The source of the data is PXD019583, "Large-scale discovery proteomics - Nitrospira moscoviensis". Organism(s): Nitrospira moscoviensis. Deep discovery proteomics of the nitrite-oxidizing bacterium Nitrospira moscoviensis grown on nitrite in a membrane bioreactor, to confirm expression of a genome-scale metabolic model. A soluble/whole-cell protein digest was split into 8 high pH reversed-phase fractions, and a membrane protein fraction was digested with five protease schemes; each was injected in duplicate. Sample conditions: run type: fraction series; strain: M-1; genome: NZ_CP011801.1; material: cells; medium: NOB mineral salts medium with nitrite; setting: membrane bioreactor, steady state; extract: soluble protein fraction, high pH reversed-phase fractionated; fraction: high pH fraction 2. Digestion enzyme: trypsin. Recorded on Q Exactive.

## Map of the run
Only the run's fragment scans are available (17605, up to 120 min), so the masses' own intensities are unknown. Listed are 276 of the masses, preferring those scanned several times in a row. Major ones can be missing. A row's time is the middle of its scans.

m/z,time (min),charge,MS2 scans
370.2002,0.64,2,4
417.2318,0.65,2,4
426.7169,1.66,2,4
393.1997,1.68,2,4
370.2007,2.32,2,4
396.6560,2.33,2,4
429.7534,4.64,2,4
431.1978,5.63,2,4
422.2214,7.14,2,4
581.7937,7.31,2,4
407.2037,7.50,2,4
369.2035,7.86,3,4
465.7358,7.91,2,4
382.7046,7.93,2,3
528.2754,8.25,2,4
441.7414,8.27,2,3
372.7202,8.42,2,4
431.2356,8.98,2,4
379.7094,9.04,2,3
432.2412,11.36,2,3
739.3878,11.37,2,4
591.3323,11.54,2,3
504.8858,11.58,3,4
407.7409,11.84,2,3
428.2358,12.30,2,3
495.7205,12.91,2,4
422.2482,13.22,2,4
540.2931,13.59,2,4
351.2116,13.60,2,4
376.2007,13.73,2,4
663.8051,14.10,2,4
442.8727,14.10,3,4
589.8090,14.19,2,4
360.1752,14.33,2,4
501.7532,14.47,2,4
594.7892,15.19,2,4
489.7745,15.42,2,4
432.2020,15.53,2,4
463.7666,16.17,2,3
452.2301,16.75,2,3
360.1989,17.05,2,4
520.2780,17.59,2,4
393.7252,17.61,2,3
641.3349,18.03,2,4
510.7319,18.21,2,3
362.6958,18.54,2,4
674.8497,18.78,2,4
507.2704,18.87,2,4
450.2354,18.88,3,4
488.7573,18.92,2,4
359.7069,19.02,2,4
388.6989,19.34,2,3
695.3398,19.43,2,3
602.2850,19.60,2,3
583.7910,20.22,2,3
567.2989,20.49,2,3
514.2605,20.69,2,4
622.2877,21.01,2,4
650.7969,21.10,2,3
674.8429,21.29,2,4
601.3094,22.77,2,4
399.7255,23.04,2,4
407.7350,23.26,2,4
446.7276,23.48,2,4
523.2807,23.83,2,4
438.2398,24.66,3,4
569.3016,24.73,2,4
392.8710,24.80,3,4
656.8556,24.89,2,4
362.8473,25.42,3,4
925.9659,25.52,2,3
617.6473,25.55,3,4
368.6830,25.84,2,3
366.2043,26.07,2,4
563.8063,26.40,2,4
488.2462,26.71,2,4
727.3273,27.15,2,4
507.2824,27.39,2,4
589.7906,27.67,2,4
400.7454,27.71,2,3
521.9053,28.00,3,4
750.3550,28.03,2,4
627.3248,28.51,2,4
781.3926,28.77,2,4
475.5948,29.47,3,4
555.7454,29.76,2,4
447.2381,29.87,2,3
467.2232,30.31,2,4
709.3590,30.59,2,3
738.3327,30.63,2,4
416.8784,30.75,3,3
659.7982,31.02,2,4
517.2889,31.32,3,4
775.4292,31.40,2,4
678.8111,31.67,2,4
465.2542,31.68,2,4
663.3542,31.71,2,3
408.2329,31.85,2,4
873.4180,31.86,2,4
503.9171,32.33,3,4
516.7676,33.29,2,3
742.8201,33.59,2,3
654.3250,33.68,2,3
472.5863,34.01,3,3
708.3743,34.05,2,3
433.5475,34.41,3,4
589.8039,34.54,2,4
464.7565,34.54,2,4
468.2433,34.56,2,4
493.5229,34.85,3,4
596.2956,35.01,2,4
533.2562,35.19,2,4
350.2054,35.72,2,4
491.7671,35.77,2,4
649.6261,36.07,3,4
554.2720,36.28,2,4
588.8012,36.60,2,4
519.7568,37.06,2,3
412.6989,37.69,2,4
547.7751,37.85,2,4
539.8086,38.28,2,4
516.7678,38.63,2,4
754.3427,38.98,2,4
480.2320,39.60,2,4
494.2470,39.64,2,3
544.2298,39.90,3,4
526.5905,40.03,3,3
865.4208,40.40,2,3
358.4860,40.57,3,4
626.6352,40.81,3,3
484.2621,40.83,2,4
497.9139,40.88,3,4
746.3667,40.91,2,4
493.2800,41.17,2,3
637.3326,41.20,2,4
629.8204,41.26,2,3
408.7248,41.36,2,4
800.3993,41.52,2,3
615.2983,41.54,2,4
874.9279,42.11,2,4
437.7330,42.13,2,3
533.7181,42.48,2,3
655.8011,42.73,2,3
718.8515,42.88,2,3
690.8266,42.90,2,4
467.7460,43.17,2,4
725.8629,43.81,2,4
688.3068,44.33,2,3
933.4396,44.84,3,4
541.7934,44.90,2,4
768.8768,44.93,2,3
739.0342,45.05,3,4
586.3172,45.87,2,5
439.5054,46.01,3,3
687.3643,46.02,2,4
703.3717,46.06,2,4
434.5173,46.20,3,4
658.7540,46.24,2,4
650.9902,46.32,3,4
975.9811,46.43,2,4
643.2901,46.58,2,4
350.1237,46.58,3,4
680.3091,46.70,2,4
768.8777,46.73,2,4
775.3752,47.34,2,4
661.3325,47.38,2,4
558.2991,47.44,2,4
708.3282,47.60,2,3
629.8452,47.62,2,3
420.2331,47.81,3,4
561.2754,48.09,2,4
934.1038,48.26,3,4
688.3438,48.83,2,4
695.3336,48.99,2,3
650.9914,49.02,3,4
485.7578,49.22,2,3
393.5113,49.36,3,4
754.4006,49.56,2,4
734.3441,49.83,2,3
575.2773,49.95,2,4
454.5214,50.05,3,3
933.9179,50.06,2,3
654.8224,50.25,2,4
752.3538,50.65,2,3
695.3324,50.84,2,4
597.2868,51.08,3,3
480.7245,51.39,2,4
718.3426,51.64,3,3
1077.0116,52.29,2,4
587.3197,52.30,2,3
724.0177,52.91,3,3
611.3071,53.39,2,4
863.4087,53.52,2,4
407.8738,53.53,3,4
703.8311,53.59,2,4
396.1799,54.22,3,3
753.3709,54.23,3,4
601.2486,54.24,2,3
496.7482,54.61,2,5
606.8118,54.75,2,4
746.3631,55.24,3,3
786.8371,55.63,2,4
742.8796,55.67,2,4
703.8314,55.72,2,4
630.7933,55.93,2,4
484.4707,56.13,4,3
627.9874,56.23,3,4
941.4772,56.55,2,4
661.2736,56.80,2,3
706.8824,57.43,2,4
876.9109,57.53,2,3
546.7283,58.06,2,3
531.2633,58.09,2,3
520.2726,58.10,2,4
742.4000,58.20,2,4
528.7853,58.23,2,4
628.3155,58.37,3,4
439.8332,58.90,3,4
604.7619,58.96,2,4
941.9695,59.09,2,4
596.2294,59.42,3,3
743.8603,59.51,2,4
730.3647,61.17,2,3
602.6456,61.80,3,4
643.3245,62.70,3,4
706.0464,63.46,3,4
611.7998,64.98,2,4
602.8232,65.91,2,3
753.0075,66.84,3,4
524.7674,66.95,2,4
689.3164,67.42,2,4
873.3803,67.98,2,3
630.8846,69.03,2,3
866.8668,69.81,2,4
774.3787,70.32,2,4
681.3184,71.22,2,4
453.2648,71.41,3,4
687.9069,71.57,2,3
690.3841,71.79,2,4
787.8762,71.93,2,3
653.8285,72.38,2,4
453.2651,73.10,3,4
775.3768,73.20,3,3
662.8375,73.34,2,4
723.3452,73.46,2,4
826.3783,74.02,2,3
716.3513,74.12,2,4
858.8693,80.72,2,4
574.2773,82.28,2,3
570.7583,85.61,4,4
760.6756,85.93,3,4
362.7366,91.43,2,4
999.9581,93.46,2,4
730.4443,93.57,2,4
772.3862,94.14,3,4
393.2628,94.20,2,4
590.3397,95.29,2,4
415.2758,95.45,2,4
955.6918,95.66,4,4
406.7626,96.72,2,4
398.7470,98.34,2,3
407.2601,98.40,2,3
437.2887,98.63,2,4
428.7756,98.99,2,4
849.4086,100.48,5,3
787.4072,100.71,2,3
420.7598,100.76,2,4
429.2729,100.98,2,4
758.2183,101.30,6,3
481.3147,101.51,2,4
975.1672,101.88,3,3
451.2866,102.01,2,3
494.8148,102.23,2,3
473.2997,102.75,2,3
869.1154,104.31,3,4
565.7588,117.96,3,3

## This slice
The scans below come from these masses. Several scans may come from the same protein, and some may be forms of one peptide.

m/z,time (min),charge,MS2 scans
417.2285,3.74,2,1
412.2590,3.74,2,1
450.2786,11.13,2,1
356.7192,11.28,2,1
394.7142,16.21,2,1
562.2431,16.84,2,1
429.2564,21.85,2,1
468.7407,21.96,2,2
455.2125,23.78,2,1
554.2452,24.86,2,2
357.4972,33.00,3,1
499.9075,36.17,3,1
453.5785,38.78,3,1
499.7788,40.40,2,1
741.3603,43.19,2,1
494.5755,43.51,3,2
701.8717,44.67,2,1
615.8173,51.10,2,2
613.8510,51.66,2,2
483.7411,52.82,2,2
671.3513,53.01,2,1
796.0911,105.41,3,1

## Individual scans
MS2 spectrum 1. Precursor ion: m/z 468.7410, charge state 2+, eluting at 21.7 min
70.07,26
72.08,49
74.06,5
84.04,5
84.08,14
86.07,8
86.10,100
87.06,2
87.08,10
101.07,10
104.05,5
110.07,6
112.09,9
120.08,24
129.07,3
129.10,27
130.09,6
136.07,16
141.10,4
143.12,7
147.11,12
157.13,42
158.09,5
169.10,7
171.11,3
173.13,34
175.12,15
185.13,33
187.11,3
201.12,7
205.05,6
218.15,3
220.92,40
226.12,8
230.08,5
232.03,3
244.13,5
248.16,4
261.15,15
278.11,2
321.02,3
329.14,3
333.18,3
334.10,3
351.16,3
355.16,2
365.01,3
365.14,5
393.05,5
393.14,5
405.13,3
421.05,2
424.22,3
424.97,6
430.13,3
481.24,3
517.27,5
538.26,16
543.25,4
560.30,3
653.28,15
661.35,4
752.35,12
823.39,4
Assignments:
mz,ion
86.10,imm L/I
72.08,imm V
157.13,a2
185.13,b2
129.10,y1-H2O
538.26,y5
136.07,imm Y
653.28,y6
261.15,y2
84.08,imm K-NH3
752.35,y7
147.11,y1
143.12,int(AV-CO)
130.09,y1-NH3
230.08,int(DGG)
393.14,int(DGGY)
244.13,y2-NH3
823.39,y8
481.24,y4
424.22,y3
171.11,int(AV)
329.14,int(VDGG)
87.06,imm N
278.11,int(YN)
Suggested sequence: LAVDGGYNK
Assignment confidence: 99%

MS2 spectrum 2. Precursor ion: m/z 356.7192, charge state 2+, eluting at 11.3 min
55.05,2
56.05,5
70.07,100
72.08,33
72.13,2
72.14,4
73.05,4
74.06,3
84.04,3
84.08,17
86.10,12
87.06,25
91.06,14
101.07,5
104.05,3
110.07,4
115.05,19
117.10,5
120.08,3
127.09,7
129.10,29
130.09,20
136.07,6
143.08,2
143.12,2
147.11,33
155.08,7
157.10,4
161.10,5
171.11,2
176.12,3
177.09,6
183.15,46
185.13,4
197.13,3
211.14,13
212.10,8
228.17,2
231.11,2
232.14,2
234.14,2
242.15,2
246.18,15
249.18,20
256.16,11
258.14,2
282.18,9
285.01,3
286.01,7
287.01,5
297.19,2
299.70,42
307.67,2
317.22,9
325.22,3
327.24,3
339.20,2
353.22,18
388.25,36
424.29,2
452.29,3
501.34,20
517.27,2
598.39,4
Assignments:
mz,ion
70.07,imm P
183.15,int(PI-CO)
299.70,y6++
388.25,y4
147.11,y1
72.08,imm V
129.10,y1-H2O
87.06,a2
130.09,y1-NH3
501.34,y5
115.05,b2
353.22,int(PIAA)
84.08,imm K-NH3
246.18,y2
211.14,int(PI)
86.10,imm L/I
256.16,int(IAA)
317.22,y3
282.18,int(PIA)
212.10,b3
155.08,int(GP)
127.09,int(GP-CO)
598.39,y6
185.13,int(IA)
452.29,int(PIAAV)
339.20,int(GPIA)
143.08,int(AA)
242.15,int(AAV)
228.17,y2-H2O
171.11,int(AV)
143.12,int(AV-CO)
Suggested sequence: GGPIAAVK
Assignment confidence: 99%

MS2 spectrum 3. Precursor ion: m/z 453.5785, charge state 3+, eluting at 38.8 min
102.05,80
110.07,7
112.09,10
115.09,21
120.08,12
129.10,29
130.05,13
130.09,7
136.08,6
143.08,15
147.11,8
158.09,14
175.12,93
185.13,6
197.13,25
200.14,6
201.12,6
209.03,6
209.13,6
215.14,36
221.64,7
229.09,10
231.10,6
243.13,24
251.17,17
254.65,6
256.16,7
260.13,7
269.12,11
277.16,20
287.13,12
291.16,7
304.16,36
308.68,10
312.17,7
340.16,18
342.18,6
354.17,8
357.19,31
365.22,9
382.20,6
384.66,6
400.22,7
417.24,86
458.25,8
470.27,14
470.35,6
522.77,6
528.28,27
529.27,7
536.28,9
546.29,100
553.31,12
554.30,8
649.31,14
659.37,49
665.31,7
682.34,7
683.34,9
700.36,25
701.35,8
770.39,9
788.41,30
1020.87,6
Assignments:
mz,ion
546.29,y4
175.12,y1
417.24,y3
102.05,imm E
659.37,y5
215.14,int(LT)
304.16,y2
357.19,b3
788.41,y6
528.28,y4-H2O
197.13,int(LT-H2O)
700.36,b6
243.13,int(EL)
277.16,b5-H2O++
340.16,b3-NH3
470.27,b4
158.09,y1-NH3
553.31,b5-H2O
287.13,y2-NH3
229.09,int(NN)
112.09,imm R-NH3
683.34,b6-NH3
400.22,y3-NH3
682.34,b6-H2O
342.18,int(NNL)
231.10,int(TE)
209.13,y3++
Suggested sequence: KNNLTELELER
Assignment confidence: 99%

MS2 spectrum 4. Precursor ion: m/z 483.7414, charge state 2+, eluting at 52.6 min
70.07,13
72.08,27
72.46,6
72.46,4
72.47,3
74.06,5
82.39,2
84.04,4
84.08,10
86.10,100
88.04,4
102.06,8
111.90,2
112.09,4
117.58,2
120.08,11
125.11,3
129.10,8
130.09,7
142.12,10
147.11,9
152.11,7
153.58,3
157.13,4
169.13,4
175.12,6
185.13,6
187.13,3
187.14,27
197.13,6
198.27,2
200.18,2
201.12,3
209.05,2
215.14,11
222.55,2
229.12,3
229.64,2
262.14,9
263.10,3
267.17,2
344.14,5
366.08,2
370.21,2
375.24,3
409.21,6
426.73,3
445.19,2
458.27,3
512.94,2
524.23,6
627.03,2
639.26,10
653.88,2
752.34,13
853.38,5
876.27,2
Assignments:
mz,ion
86.10,imm L/I
187.14,a2
752.34,y6
120.08,imm F
215.14,b2
84.08,imm K-NH3
639.26,y5
262.14,y2
147.11,y1
129.10,y1-H2O
130.09,y1-NH3
409.21,y3
524.23,y4
197.13,b2-H2O
344.14,int(IDD)
74.06,imm T
853.38,y7
88.04,imm D
201.12,int(ID-CO)
229.12,int(ID)
263.10,int(DF)
445.19,int(TIDD)
Suggested sequence: LTIDDFDK
Assignment confidence: 99%

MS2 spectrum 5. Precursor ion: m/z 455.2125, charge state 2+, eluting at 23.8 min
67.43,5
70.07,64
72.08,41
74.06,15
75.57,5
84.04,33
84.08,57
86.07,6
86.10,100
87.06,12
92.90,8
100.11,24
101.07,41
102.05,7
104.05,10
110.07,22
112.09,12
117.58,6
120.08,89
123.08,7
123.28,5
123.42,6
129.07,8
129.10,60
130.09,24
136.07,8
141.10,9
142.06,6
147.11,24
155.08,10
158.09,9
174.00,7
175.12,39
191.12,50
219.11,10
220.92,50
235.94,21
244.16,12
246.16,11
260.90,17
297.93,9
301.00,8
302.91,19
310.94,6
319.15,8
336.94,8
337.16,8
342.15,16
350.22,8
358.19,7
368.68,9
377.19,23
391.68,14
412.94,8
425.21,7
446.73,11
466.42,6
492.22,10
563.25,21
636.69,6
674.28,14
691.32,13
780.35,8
Assignments:
mz,ion
120.08,imm F
191.12,a2
101.07,imm Q
175.12,y1
84.04,imm Q-NH3
377.19,y3
563.25,y5
691.32,y6
112.09,imm R-NH3
246.16,y2
219.11,b2
492.22,y4
104.05,imm M
158.09,y1-NH3
337.16,y6-H2O++
Suggested sequence: AFQADMAR
Assignment confidence: 99%

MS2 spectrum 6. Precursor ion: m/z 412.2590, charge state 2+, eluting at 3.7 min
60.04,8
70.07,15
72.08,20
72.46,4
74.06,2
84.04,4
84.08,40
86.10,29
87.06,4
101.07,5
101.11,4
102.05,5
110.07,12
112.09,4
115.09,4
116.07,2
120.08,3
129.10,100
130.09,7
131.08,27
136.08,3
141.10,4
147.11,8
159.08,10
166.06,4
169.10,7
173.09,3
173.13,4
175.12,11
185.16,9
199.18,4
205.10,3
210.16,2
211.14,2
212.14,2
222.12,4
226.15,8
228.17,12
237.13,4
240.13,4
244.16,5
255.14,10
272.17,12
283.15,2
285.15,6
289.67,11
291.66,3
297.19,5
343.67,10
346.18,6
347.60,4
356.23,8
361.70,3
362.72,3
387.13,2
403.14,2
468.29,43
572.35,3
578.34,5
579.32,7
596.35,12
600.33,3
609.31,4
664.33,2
Assignments:
mz,ion
468.29,y4
84.08,imm K-NH3
72.08,imm V
70.07,imm P
272.17,y2
228.17,b2
596.35,y5
175.12,y1
255.14,y2-NH3
356.23,b3
579.32,y5-NH3
101.07,imm Q
84.04,imm Q-NH3
112.09,imm R-NH3
101.11,imm K
362.72,y6++
210.16,b2-H2O
211.14,b2-NH3
Suggested sequence: VKQPVPR
Assignment confidence: 99%

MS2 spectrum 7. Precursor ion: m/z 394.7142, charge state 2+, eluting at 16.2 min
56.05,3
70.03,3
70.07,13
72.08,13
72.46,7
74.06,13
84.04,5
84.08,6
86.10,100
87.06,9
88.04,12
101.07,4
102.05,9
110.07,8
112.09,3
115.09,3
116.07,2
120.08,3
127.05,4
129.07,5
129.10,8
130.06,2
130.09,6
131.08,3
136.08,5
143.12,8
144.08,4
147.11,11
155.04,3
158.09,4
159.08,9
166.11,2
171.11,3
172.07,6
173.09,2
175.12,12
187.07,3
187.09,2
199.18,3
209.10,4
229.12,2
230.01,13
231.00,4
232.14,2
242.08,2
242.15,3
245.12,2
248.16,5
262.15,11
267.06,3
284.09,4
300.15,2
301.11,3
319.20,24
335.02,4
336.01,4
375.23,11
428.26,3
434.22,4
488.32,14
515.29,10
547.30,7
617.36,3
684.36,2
Assignments:
mz,ion
86.10,imm L/I
488.32,y4
175.12,y1
375.23,y3
262.15,y2
87.06,a1
102.05,imm E
172.07,b2
84.04,imm E-H2O
158.09,y1-NH3
144.08,a2
284.09,b3-NH3
617.36,y5
112.09,imm R-NH3
155.04,b2-NH3
301.11,b3
245.12,y2-NH3
300.15,int(GEL)
Suggested sequence: NGELLSR
Assignment confidence: 99%

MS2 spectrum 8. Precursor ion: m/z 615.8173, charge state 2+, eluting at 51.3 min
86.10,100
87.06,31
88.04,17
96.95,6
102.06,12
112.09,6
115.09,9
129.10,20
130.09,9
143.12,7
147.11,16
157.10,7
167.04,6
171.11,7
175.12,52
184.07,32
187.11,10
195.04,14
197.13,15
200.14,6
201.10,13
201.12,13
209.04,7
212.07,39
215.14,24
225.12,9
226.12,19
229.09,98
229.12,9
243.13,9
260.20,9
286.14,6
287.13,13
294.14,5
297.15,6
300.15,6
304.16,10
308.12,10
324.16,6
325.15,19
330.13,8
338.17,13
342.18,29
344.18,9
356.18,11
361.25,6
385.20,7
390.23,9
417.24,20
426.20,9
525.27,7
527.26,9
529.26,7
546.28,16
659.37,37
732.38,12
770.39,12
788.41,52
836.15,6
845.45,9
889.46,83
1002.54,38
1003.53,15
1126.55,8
Relative to scan 3, this peptide measures about 128.09 Da lighter. Recurring here: scan 3's y1, y2, y3, y4, y5 and y6. Moved by the same mass: that scan's b3 to 229.09 (b2 here), b4 to 342.18 (b3 here).
Assignments:
mz,ion
86.10,imm L/I
229.09,b2
889.46,y7
175.12,y1
788.41,y6
212.07,b2-NH3
1002.54,y8
659.37,y5
87.06,a1
342.18,b3
215.14,int(LT)
417.24,y3
325.15,b3-NH3
546.28,y4
197.13,int(LT-H2O)
287.13,y2-NH3
201.10,a2
102.06,imm E
304.16,y2
243.13,int(EL)
225.12,int(EL-H2O)
344.18,int(LTE)
426.20,b4-NH3
529.26,y4-NH3
324.16,b3-H2O
112.09,imm R-NH3
Suggested sequence: NNLTELELER
Assignment confidence: 99%

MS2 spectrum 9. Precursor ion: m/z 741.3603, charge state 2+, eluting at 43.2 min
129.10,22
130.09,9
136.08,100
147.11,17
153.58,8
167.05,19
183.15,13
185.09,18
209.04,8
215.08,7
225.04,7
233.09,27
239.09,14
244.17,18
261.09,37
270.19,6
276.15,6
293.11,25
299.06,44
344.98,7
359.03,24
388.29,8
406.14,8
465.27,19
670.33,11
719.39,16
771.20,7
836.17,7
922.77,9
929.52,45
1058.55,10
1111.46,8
Assignments:
mz,ion
136.08,imm Y
929.52,y8
261.09,b2
233.09,a2
293.11,int(YE)
129.10,y1-H2O
465.27,y8++
147.11,y1
719.39,y6
670.33,int(PISEDK)
130.09,y1-NH3
388.29,y3
406.14,b3-H2O
Suggested sequence: EMYEPISEDKLK
Assignment confidence: 90%

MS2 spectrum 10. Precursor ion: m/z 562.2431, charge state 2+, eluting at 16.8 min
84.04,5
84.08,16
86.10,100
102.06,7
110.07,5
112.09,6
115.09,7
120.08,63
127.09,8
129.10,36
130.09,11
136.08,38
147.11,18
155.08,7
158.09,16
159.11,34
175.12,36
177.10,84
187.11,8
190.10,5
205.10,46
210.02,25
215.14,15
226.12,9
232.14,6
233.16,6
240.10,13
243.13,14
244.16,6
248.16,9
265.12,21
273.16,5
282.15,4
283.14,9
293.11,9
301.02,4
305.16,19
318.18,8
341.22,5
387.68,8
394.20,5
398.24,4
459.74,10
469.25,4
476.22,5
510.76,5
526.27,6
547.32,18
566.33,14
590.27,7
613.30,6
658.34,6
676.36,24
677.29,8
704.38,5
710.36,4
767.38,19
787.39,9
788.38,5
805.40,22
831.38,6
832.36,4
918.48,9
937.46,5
Assignments:
mz,ion
136.08,imm Y
175.12,y1
265.12,a2
767.38,y9-CH4SO
158.09,y1-NH3
293.11,b2
387.68,y8++
677.29,y7
590.27,y6
102.06,imm E
831.38,y9
526.27,y6-CH4SO
112.09,imm R-NH3
613.30,y7-CH4SO
476.22,y4
84.04,imm E-H2O
469.25,y5-CH4SO
Suggested sequence: YEGPSGGPGM[Oxidation]R
Assignment confidence: 98%
Likely interfering peptide: GFLEEGNKTK [z=2] - y1 147.11, b2 205.10, y2 248.16, b3 318.18, y5 547.32, y7 805.40, y8 918.48

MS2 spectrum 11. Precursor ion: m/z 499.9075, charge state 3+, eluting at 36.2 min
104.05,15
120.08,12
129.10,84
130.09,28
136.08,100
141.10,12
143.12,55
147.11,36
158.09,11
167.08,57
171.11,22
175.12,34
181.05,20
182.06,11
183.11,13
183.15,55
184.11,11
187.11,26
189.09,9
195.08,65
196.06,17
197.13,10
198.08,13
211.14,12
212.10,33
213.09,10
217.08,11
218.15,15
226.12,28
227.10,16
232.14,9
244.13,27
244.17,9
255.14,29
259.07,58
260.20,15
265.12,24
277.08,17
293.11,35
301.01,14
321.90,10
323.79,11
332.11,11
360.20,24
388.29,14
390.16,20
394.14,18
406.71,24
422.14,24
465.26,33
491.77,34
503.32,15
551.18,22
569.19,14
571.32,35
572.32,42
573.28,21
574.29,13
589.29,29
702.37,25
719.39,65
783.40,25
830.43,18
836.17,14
Relative to scan 9, this peptide measures about 15.99 Da heavier. The peaks in common include scan 9's y1, y3, y6 and y8++. Shifted by that mass: that scan's b2 to 277.08.
Assignments:
mz,ion
136.08,imm Y
129.10,y1-H2O
719.39,y6
259.07,b2-H2O
147.11,y1
465.26,y8++
130.09,y1-NH3
702.37,y6-NH3
360.20,y6++
422.14,b3-H2O
551.18,b4-H2O
390.16,int(YEP)
277.08,b2
260.20,y2
104.05,imm M
503.32,y4
388.29,y3
569.19,b4
332.11,int(SED)
213.09,b2-CH4SO
Suggested sequence: EM[Oxidation]YEPISEDKLK
Assignment confidence: 99%

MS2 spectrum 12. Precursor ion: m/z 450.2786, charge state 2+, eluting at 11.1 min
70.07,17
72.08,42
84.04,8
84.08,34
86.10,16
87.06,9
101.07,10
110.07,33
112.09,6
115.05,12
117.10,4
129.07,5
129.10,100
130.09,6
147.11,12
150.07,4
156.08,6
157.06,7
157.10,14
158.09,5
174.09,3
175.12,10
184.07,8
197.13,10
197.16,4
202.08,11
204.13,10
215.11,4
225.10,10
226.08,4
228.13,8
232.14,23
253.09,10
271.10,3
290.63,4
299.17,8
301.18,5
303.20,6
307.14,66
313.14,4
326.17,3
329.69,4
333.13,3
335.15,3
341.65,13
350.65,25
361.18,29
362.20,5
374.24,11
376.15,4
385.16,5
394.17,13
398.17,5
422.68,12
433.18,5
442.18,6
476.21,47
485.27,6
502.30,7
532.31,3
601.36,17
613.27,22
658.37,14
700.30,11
Assignments:
mz,ion
129.10,y1-H2O
72.08,imm V
84.08,imm K-NH3
70.07,imm P
86.10,imm L/I
658.37,y6
147.11,y1
84.04,imm E-H2O
130.09,y1-NH3
329.69,y6++
Suggested sequence: KIPVESVK
Assignment confidence: 85%

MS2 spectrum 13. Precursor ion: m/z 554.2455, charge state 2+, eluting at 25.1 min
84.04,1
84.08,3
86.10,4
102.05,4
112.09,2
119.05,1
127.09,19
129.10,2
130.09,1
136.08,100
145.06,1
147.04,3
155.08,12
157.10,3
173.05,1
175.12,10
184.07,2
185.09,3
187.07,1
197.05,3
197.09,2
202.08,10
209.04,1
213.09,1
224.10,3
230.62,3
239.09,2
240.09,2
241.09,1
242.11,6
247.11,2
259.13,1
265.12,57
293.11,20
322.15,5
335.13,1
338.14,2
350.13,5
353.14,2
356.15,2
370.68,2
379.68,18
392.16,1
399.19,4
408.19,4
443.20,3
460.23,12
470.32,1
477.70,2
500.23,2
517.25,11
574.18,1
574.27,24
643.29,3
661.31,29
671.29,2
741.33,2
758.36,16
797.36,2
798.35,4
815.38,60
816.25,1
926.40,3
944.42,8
Compared with scan 10, the neutral mass is about 16.00 Da lighter. Recurring here: scan 10's b2 and y1. Shifted by that mass, divided by the ion's charge: scan 10's y4 to 460.23, y6 to 574.27, y7 to 661.31, y8++ to 379.68, y9 to 815.38.
Assignments:
mz,ion
136.08,imm Y
815.38,y9
265.12,a2
661.31,y7
574.27,y6
293.11,b2
127.09,int(GP-CO)
379.68,y8++
758.36,y8
460.23,y4
155.08,int(GP)
517.25,y5
175.12,y1
944.42,y10
242.11,int(GPS)
322.15,y7-H2O++
350.13,b3
102.05,imm E
798.35,y9-NH3
399.19,y9-H2O++
408.19,y9++
443.20,y4-NH3
926.40,y10-H2O
643.29,y7-H2O
157.10,int(PS-CO)
224.10,int(GPS-H2O)
185.09,int(PS)
112.09,imm R-NH3
741.33,y8-NH3
500.23,y5-NH3
370.68,y8-H2O++
145.06,int(SG)
259.13,y5++
84.04,imm E-H2O
187.07,int(EG)
Suggested sequence: YEGPSGGPGMR
Assignment confidence: 99%

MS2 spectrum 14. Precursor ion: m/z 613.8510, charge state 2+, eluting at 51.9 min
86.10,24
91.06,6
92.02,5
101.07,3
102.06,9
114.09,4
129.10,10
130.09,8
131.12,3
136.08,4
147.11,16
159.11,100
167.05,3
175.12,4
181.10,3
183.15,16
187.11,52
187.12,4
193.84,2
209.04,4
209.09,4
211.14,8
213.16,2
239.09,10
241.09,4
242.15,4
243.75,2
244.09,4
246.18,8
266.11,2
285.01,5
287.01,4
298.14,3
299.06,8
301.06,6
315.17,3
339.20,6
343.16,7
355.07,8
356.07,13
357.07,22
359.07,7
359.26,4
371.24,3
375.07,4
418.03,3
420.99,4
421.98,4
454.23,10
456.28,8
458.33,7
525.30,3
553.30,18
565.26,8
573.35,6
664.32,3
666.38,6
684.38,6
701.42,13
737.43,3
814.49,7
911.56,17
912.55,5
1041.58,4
Assignments:
mz,ion
159.11,a2
187.11,b2
86.10,imm L/I
553.30,int(PIQDV)
911.56,y8
183.15,int(PI-CO)
147.11,y1
701.42,y6
454.23,int(PIQD)
129.10,y1-H2O
102.06,imm E
130.09,y1-NH3
246.18,y2
211.14,int(PI)
456.28,y8++
343.16,int(QDV)
458.33,y4
339.20,int(PIQ)
573.35,y5
666.38,int(PIQDVI)
684.38,y6-NH3
242.15,int(IQ)
244.09,int(QD)
359.26,y3
101.07,imm Q
298.14,b3-H2O
213.16,int(VI)
Suggested sequence: SVEPIQDVIVK
Assignment confidence: 99%

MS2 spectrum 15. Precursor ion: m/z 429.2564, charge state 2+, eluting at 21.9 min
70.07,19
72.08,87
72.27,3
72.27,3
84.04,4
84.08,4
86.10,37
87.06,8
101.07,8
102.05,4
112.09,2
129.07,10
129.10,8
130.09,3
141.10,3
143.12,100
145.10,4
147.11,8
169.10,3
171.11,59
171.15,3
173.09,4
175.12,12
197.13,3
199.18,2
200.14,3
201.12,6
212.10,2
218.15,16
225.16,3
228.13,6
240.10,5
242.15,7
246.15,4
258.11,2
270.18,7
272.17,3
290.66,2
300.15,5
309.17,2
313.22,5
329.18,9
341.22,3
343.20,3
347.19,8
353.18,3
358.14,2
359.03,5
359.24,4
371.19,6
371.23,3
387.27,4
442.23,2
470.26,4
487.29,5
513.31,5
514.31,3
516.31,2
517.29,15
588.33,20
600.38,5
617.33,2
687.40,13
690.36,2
Assignments:
mz,ion
143.12,a2
72.08,imm V
171.11,b2
86.10,imm L/I
588.33,y6
218.15,y2
517.29,y5
687.40,y7
129.07,int(AG)
329.18,y3-H2O
147.11,y1
101.07,int(AG-CO)
347.19,y3
129.10,y1-H2O
270.18,b3
242.15,int(AGI)
201.12,y2-NH3
371.19,int(AGIE)
228.13,int(VAG)
300.15,int(GIE)
313.22,a4
102.05,imm E
84.04,imm E-H2O
84.08,imm K-NH3
130.09,y1-NH3
200.14,y2-H2O
341.22,b4
Suggested sequence: AVVAGIEAK
Assignment confidence: 99%

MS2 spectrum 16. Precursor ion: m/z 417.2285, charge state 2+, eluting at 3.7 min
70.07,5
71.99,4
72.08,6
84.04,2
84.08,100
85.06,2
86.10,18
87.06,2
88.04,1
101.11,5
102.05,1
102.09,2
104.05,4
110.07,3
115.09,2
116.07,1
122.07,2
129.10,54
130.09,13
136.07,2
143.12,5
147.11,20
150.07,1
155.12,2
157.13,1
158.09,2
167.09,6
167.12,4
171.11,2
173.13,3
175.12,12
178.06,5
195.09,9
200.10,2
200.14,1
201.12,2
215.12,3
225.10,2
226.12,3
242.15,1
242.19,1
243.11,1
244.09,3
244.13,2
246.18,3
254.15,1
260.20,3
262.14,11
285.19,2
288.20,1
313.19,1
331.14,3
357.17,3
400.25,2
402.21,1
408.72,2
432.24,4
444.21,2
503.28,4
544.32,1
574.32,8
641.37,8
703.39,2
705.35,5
Assignments:
mz,ion
84.08,imm K-NH3
129.10,y1-H2O
147.11,y1
86.10,imm L/I
130.09,y1-NH3
262.14,y2
574.32,y6
101.11,a1
705.35,y7
432.24,y4
503.28,y5
104.05,imm M
331.14,int(MAAG)
357.17,int(AGID)
200.10,int(AAG)
244.13,y2-H2O
408.72,p-NH3++
313.19,int(AAGI)
88.04,imm D
242.15,int(AGI)
243.11,b2-NH3
402.21,b4
Suggested sequence: KMAAGIDK
Assignment confidence: 99%

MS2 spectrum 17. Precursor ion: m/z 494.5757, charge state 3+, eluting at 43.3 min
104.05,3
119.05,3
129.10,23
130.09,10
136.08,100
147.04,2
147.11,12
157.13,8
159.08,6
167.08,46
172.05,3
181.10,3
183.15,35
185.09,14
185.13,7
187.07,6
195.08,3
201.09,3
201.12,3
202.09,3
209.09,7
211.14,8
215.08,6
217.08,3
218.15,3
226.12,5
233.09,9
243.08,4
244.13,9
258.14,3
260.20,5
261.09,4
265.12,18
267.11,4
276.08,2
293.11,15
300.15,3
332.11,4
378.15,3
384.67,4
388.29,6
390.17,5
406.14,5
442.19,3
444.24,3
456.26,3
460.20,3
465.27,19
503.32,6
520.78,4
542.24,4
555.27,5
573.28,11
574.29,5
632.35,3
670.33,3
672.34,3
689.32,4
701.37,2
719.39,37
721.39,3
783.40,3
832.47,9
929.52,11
The same neutral mass as scan 9, at another charge and at about the same time. The peaks in common include that scan's b2, y1, y3, y6, y8 and y8++.
Assignments:
mz,ion
136.08,imm Y
719.39,y6
183.15,int(PI-CO)
129.10,y1-H2O
465.27,y8++
265.12,int(YE-CO)
293.11,int(YE)
147.11,y1
929.52,y8
130.09,y1-NH3
244.13,int(DK)
233.09,a2
832.47,y7
211.14,int(PI)
503.32,y4
388.29,y3
260.20,y2
406.14,b3-H2O
390.17,int(YEP)
332.11,int(SED)
243.08,b2-H2O
520.78,y9-H2O++
261.09,b2
542.24,int(PISED)
104.05,imm M
201.12,int(IS)
217.08,int(SE)
456.26,y8-H2O++
670.33,int(PISEDK)
701.37,y6-H2O
Suggested sequence: EMYEPISEDKLK
Assignment confidence: 99%

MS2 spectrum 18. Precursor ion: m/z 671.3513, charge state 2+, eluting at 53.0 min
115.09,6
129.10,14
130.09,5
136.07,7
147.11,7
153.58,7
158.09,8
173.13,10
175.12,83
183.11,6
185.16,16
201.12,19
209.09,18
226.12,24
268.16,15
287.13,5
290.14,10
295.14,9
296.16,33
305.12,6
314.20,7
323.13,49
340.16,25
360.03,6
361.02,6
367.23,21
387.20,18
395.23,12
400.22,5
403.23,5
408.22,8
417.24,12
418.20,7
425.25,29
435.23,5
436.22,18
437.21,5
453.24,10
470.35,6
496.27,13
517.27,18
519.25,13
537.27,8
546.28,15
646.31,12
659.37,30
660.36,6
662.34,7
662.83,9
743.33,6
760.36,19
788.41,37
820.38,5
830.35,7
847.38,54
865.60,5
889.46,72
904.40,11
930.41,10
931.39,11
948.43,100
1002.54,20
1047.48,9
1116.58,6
Relative to scan 3, the neutral mass is about 17.03 Da lighter. Shared peaks include scan 3's y1, y3, y4, y5 and y6. Shifted by that mass: that scan's b3 to 340.16, b4 to 453.24.
Assignments:
mz,ion
175.12,y1
889.46,y7
323.13,b3-NH3
788.41,y6
659.37,y5
425.25,a4
340.16,b3
226.12,b2
1002.54,y8
209.09,b2-NH3
436.22,b4-NH3
546.28,y4
417.24,y3
453.24,b4
662.83,p-NH3++
158.09,y1-NH3
537.27,b5-NH3
662.34,p-H2O++
1116.58,y9
400.22,y3-NH3
435.23,b4-H2O
287.13,y2-NH3
Suggested sequence: KN[Ammonia-loss]NLTELELER
Assignment confidence: 70%

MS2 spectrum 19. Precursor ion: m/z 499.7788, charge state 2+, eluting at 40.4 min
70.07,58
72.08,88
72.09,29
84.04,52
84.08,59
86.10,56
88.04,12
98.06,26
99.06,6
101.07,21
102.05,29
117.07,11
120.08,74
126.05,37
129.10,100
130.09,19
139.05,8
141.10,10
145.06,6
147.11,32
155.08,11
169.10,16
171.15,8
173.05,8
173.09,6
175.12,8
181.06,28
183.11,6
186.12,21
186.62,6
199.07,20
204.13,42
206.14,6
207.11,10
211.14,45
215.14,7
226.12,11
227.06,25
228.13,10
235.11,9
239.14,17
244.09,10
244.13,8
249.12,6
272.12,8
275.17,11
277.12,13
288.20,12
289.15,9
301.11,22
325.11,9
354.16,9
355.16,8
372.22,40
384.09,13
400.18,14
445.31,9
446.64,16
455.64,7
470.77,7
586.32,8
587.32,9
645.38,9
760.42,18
Assignments:
mz,ion
129.10,y1-H2O
84.08,imm K-NH3
70.07,imm P
86.10,imm L/I
84.04,imm E-H2O
211.14,a2
126.05,b1
147.11,y1
102.05,imm E
98.06,a1
130.09,y1-NH3
760.42,y7
239.14,b2
88.04,imm D
645.38,y6
354.16,b3
445.31,y4
Suggested sequence: [Formyl]-PLDAELGKK
Assignment confidence: 45%

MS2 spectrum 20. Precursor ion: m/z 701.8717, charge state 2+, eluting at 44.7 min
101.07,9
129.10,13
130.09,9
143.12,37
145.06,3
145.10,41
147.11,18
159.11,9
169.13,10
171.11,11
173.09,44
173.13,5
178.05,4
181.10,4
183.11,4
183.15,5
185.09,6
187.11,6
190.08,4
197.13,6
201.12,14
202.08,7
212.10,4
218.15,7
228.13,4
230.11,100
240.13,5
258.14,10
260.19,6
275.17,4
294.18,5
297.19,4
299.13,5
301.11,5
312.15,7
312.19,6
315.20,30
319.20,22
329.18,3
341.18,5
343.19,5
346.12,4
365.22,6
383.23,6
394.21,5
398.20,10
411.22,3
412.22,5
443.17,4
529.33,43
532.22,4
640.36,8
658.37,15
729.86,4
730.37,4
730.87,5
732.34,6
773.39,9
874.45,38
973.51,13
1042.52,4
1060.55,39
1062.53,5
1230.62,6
Assignments:
mz,ion
230.11,b3
173.09,b2
529.33,y5
145.10,a2
1060.55,y10
874.45,y8
143.12,int(GI-CO)
315.20,a4
319.20,y3
147.11,y1
658.37,y6
201.12,y2-NH3
129.10,y1-H2O
973.51,y9
171.11,int(GI)
258.14,int(GIS)
159.11,int(SV-CO)
130.09,y1-NH3
640.36,y6-H2O
218.15,y2
312.19,int(PIT)
383.23,int(PITA)
187.11,int(SV)
343.19,b4
240.13,int(GIS-H2O)
412.22,b5-H2O
294.18,int(PIT-H2O)
443.17,int(TDEP)
212.10,b3-H2O
346.12,int(TDE)
329.18,int(AGIS)
Suggested sequence: TAGISVTDEPITAK
Assignment confidence: 99%

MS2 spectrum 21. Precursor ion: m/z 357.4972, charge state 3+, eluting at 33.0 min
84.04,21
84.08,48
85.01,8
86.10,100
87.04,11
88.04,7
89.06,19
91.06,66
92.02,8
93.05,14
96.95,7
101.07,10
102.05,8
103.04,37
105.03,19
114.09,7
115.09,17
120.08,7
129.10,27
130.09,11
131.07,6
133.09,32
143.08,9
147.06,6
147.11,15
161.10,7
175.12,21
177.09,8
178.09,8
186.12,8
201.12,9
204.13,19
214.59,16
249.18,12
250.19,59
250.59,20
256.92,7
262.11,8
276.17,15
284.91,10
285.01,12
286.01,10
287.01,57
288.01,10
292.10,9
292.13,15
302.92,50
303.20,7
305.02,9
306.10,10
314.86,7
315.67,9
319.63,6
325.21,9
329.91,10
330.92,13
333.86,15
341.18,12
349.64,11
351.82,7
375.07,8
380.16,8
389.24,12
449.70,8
Assignments: none made
Suggested sequence: no peptide assigned

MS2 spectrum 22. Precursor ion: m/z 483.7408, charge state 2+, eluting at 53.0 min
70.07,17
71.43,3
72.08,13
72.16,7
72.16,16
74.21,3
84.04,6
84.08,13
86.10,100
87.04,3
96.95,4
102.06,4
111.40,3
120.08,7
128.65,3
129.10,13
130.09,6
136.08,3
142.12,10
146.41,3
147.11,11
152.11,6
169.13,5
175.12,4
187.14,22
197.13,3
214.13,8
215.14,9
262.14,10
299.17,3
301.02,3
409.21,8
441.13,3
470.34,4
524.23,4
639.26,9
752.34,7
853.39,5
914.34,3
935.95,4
Same precursor as scan 4 and at about the same time. The peaks in common include that scan's b2, y1, y2, y3, y4, y5, y6 and y7.
Assignments:
mz,ion
86.10,imm L/I
187.14,a2
129.10,y1-H2O
84.08,imm K-NH3
147.11,y1
262.14,y2
639.26,y5
215.14,b2
409.21,y3
752.34,y6
120.08,imm F
130.09,y1-NH3
853.39,y7
524.23,y4
197.13,b2-H2O
Suggested sequence: LTIDDFDK
Assignment confidence: 99%

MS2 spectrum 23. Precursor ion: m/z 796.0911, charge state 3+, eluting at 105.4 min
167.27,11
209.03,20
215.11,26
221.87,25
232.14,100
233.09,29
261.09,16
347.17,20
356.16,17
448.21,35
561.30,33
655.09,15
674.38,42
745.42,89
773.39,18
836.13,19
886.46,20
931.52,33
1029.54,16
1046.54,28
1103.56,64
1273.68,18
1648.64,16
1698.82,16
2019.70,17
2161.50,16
Assignments:
mz,ion
232.14,y2
745.42,y7
1103.56,y11
674.38,y6
448.21,y4
931.52,y9
561.30,y5
233.09,a2
1046.54,y10
215.11,y2-NH3
347.17,y3
886.46,b9
1273.68,y13
773.39,b8
356.16,b3-H2O
1029.54,y10-NH3
261.09,b2
Suggested sequence: EMLGVTAAIVGAGLGDSVALLTDGR
Assignment confidence: 99%

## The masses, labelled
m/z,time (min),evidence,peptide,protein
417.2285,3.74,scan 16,KMAAGIDK,gltD
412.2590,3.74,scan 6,VKQPVPR,ilvD
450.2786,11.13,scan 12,KIPVESVK,secD
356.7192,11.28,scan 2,GGPIAAVK,ilvD
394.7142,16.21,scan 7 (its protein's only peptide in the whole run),NGELLSR,DUF5615 domain-containing protein (A0A0K2GA65) (rests on one peptide)
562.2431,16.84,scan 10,YEGPSGGPGM[Oxidation]R,ilvD
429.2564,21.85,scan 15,AVVAGIEAK,Putative oxidoreductase (A0A0K2G7A5)
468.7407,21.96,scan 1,LAVDGGYNK,secD
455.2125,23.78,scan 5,AFQADMAR,Putative oxidoreductase (A0A0K2G7A5)
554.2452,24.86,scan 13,YEGPSGGPGMR,ilvD
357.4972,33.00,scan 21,unknown,-
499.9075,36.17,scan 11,EM[Oxidation]YEPISEDKLK,gltD
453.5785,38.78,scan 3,KNNLTELELER,accB
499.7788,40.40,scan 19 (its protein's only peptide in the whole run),[Formyl]-PLDAELGKK (only a guess),"Uncharacterized protein (A0A0K2GB78), if the peptide is right (rests on one peptide)"
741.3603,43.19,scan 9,EMYEPISEDKLK,gltD
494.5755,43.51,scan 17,EMYEPISEDKLK,gltD
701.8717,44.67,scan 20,TAGISVTDEPITAK,gltD
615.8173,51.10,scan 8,NNLTELELER,accB
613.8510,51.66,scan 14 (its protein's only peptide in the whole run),SVEPIQDVIVK,acrB (rests on one peptide)
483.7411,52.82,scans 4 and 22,LTIDDFDK,ilvD
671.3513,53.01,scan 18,KN[Ammonia-loss]NLTELELER (uncertain),"accB, if the peptide is right"
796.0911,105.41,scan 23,EMLGVTAAIVGAGLGDSVALLTDGR,ilvD

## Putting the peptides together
- Scans 1 and 12: 2 peptides of Protein translocase subunit SecD (secD, A0A0K2GGE0). These scans cover residues 87-94 and 472-480 of its 547 residues.
- Scans 2, 4, 6, 10, 13, 22 and 23: 5 peptides of Dihydroxy-acid dehydratase (ilvD, A0A0K2GGT9). These scans cover residues 291-298, 436-471, 491-498 and 528-534 of its 557 residues.
- Scans 3 and 8: 2 peptides of Biotin carboxyl carrier protein of acetyl-CoA carboxylase (accB, A0A0K2GC14). These scans cover residues 50-60 of its 189 residues. Scan 18 may belong here too.
- Scans 5 and 15: 2 peptides of Putative oxidoreductase (NITMOv2_0018, A0A0K2G7A5). These scans cover residues 46-54 and 60-67 of its 243 residues.
- Scans 9, 11, 16, 17 and 20: 3 peptides of Glutamate synthase [NADPH] small chain (gltD, A0A0K2GGQ9). These scans cover residues 29-40, 270-283 and 458-465 of its 478 residues.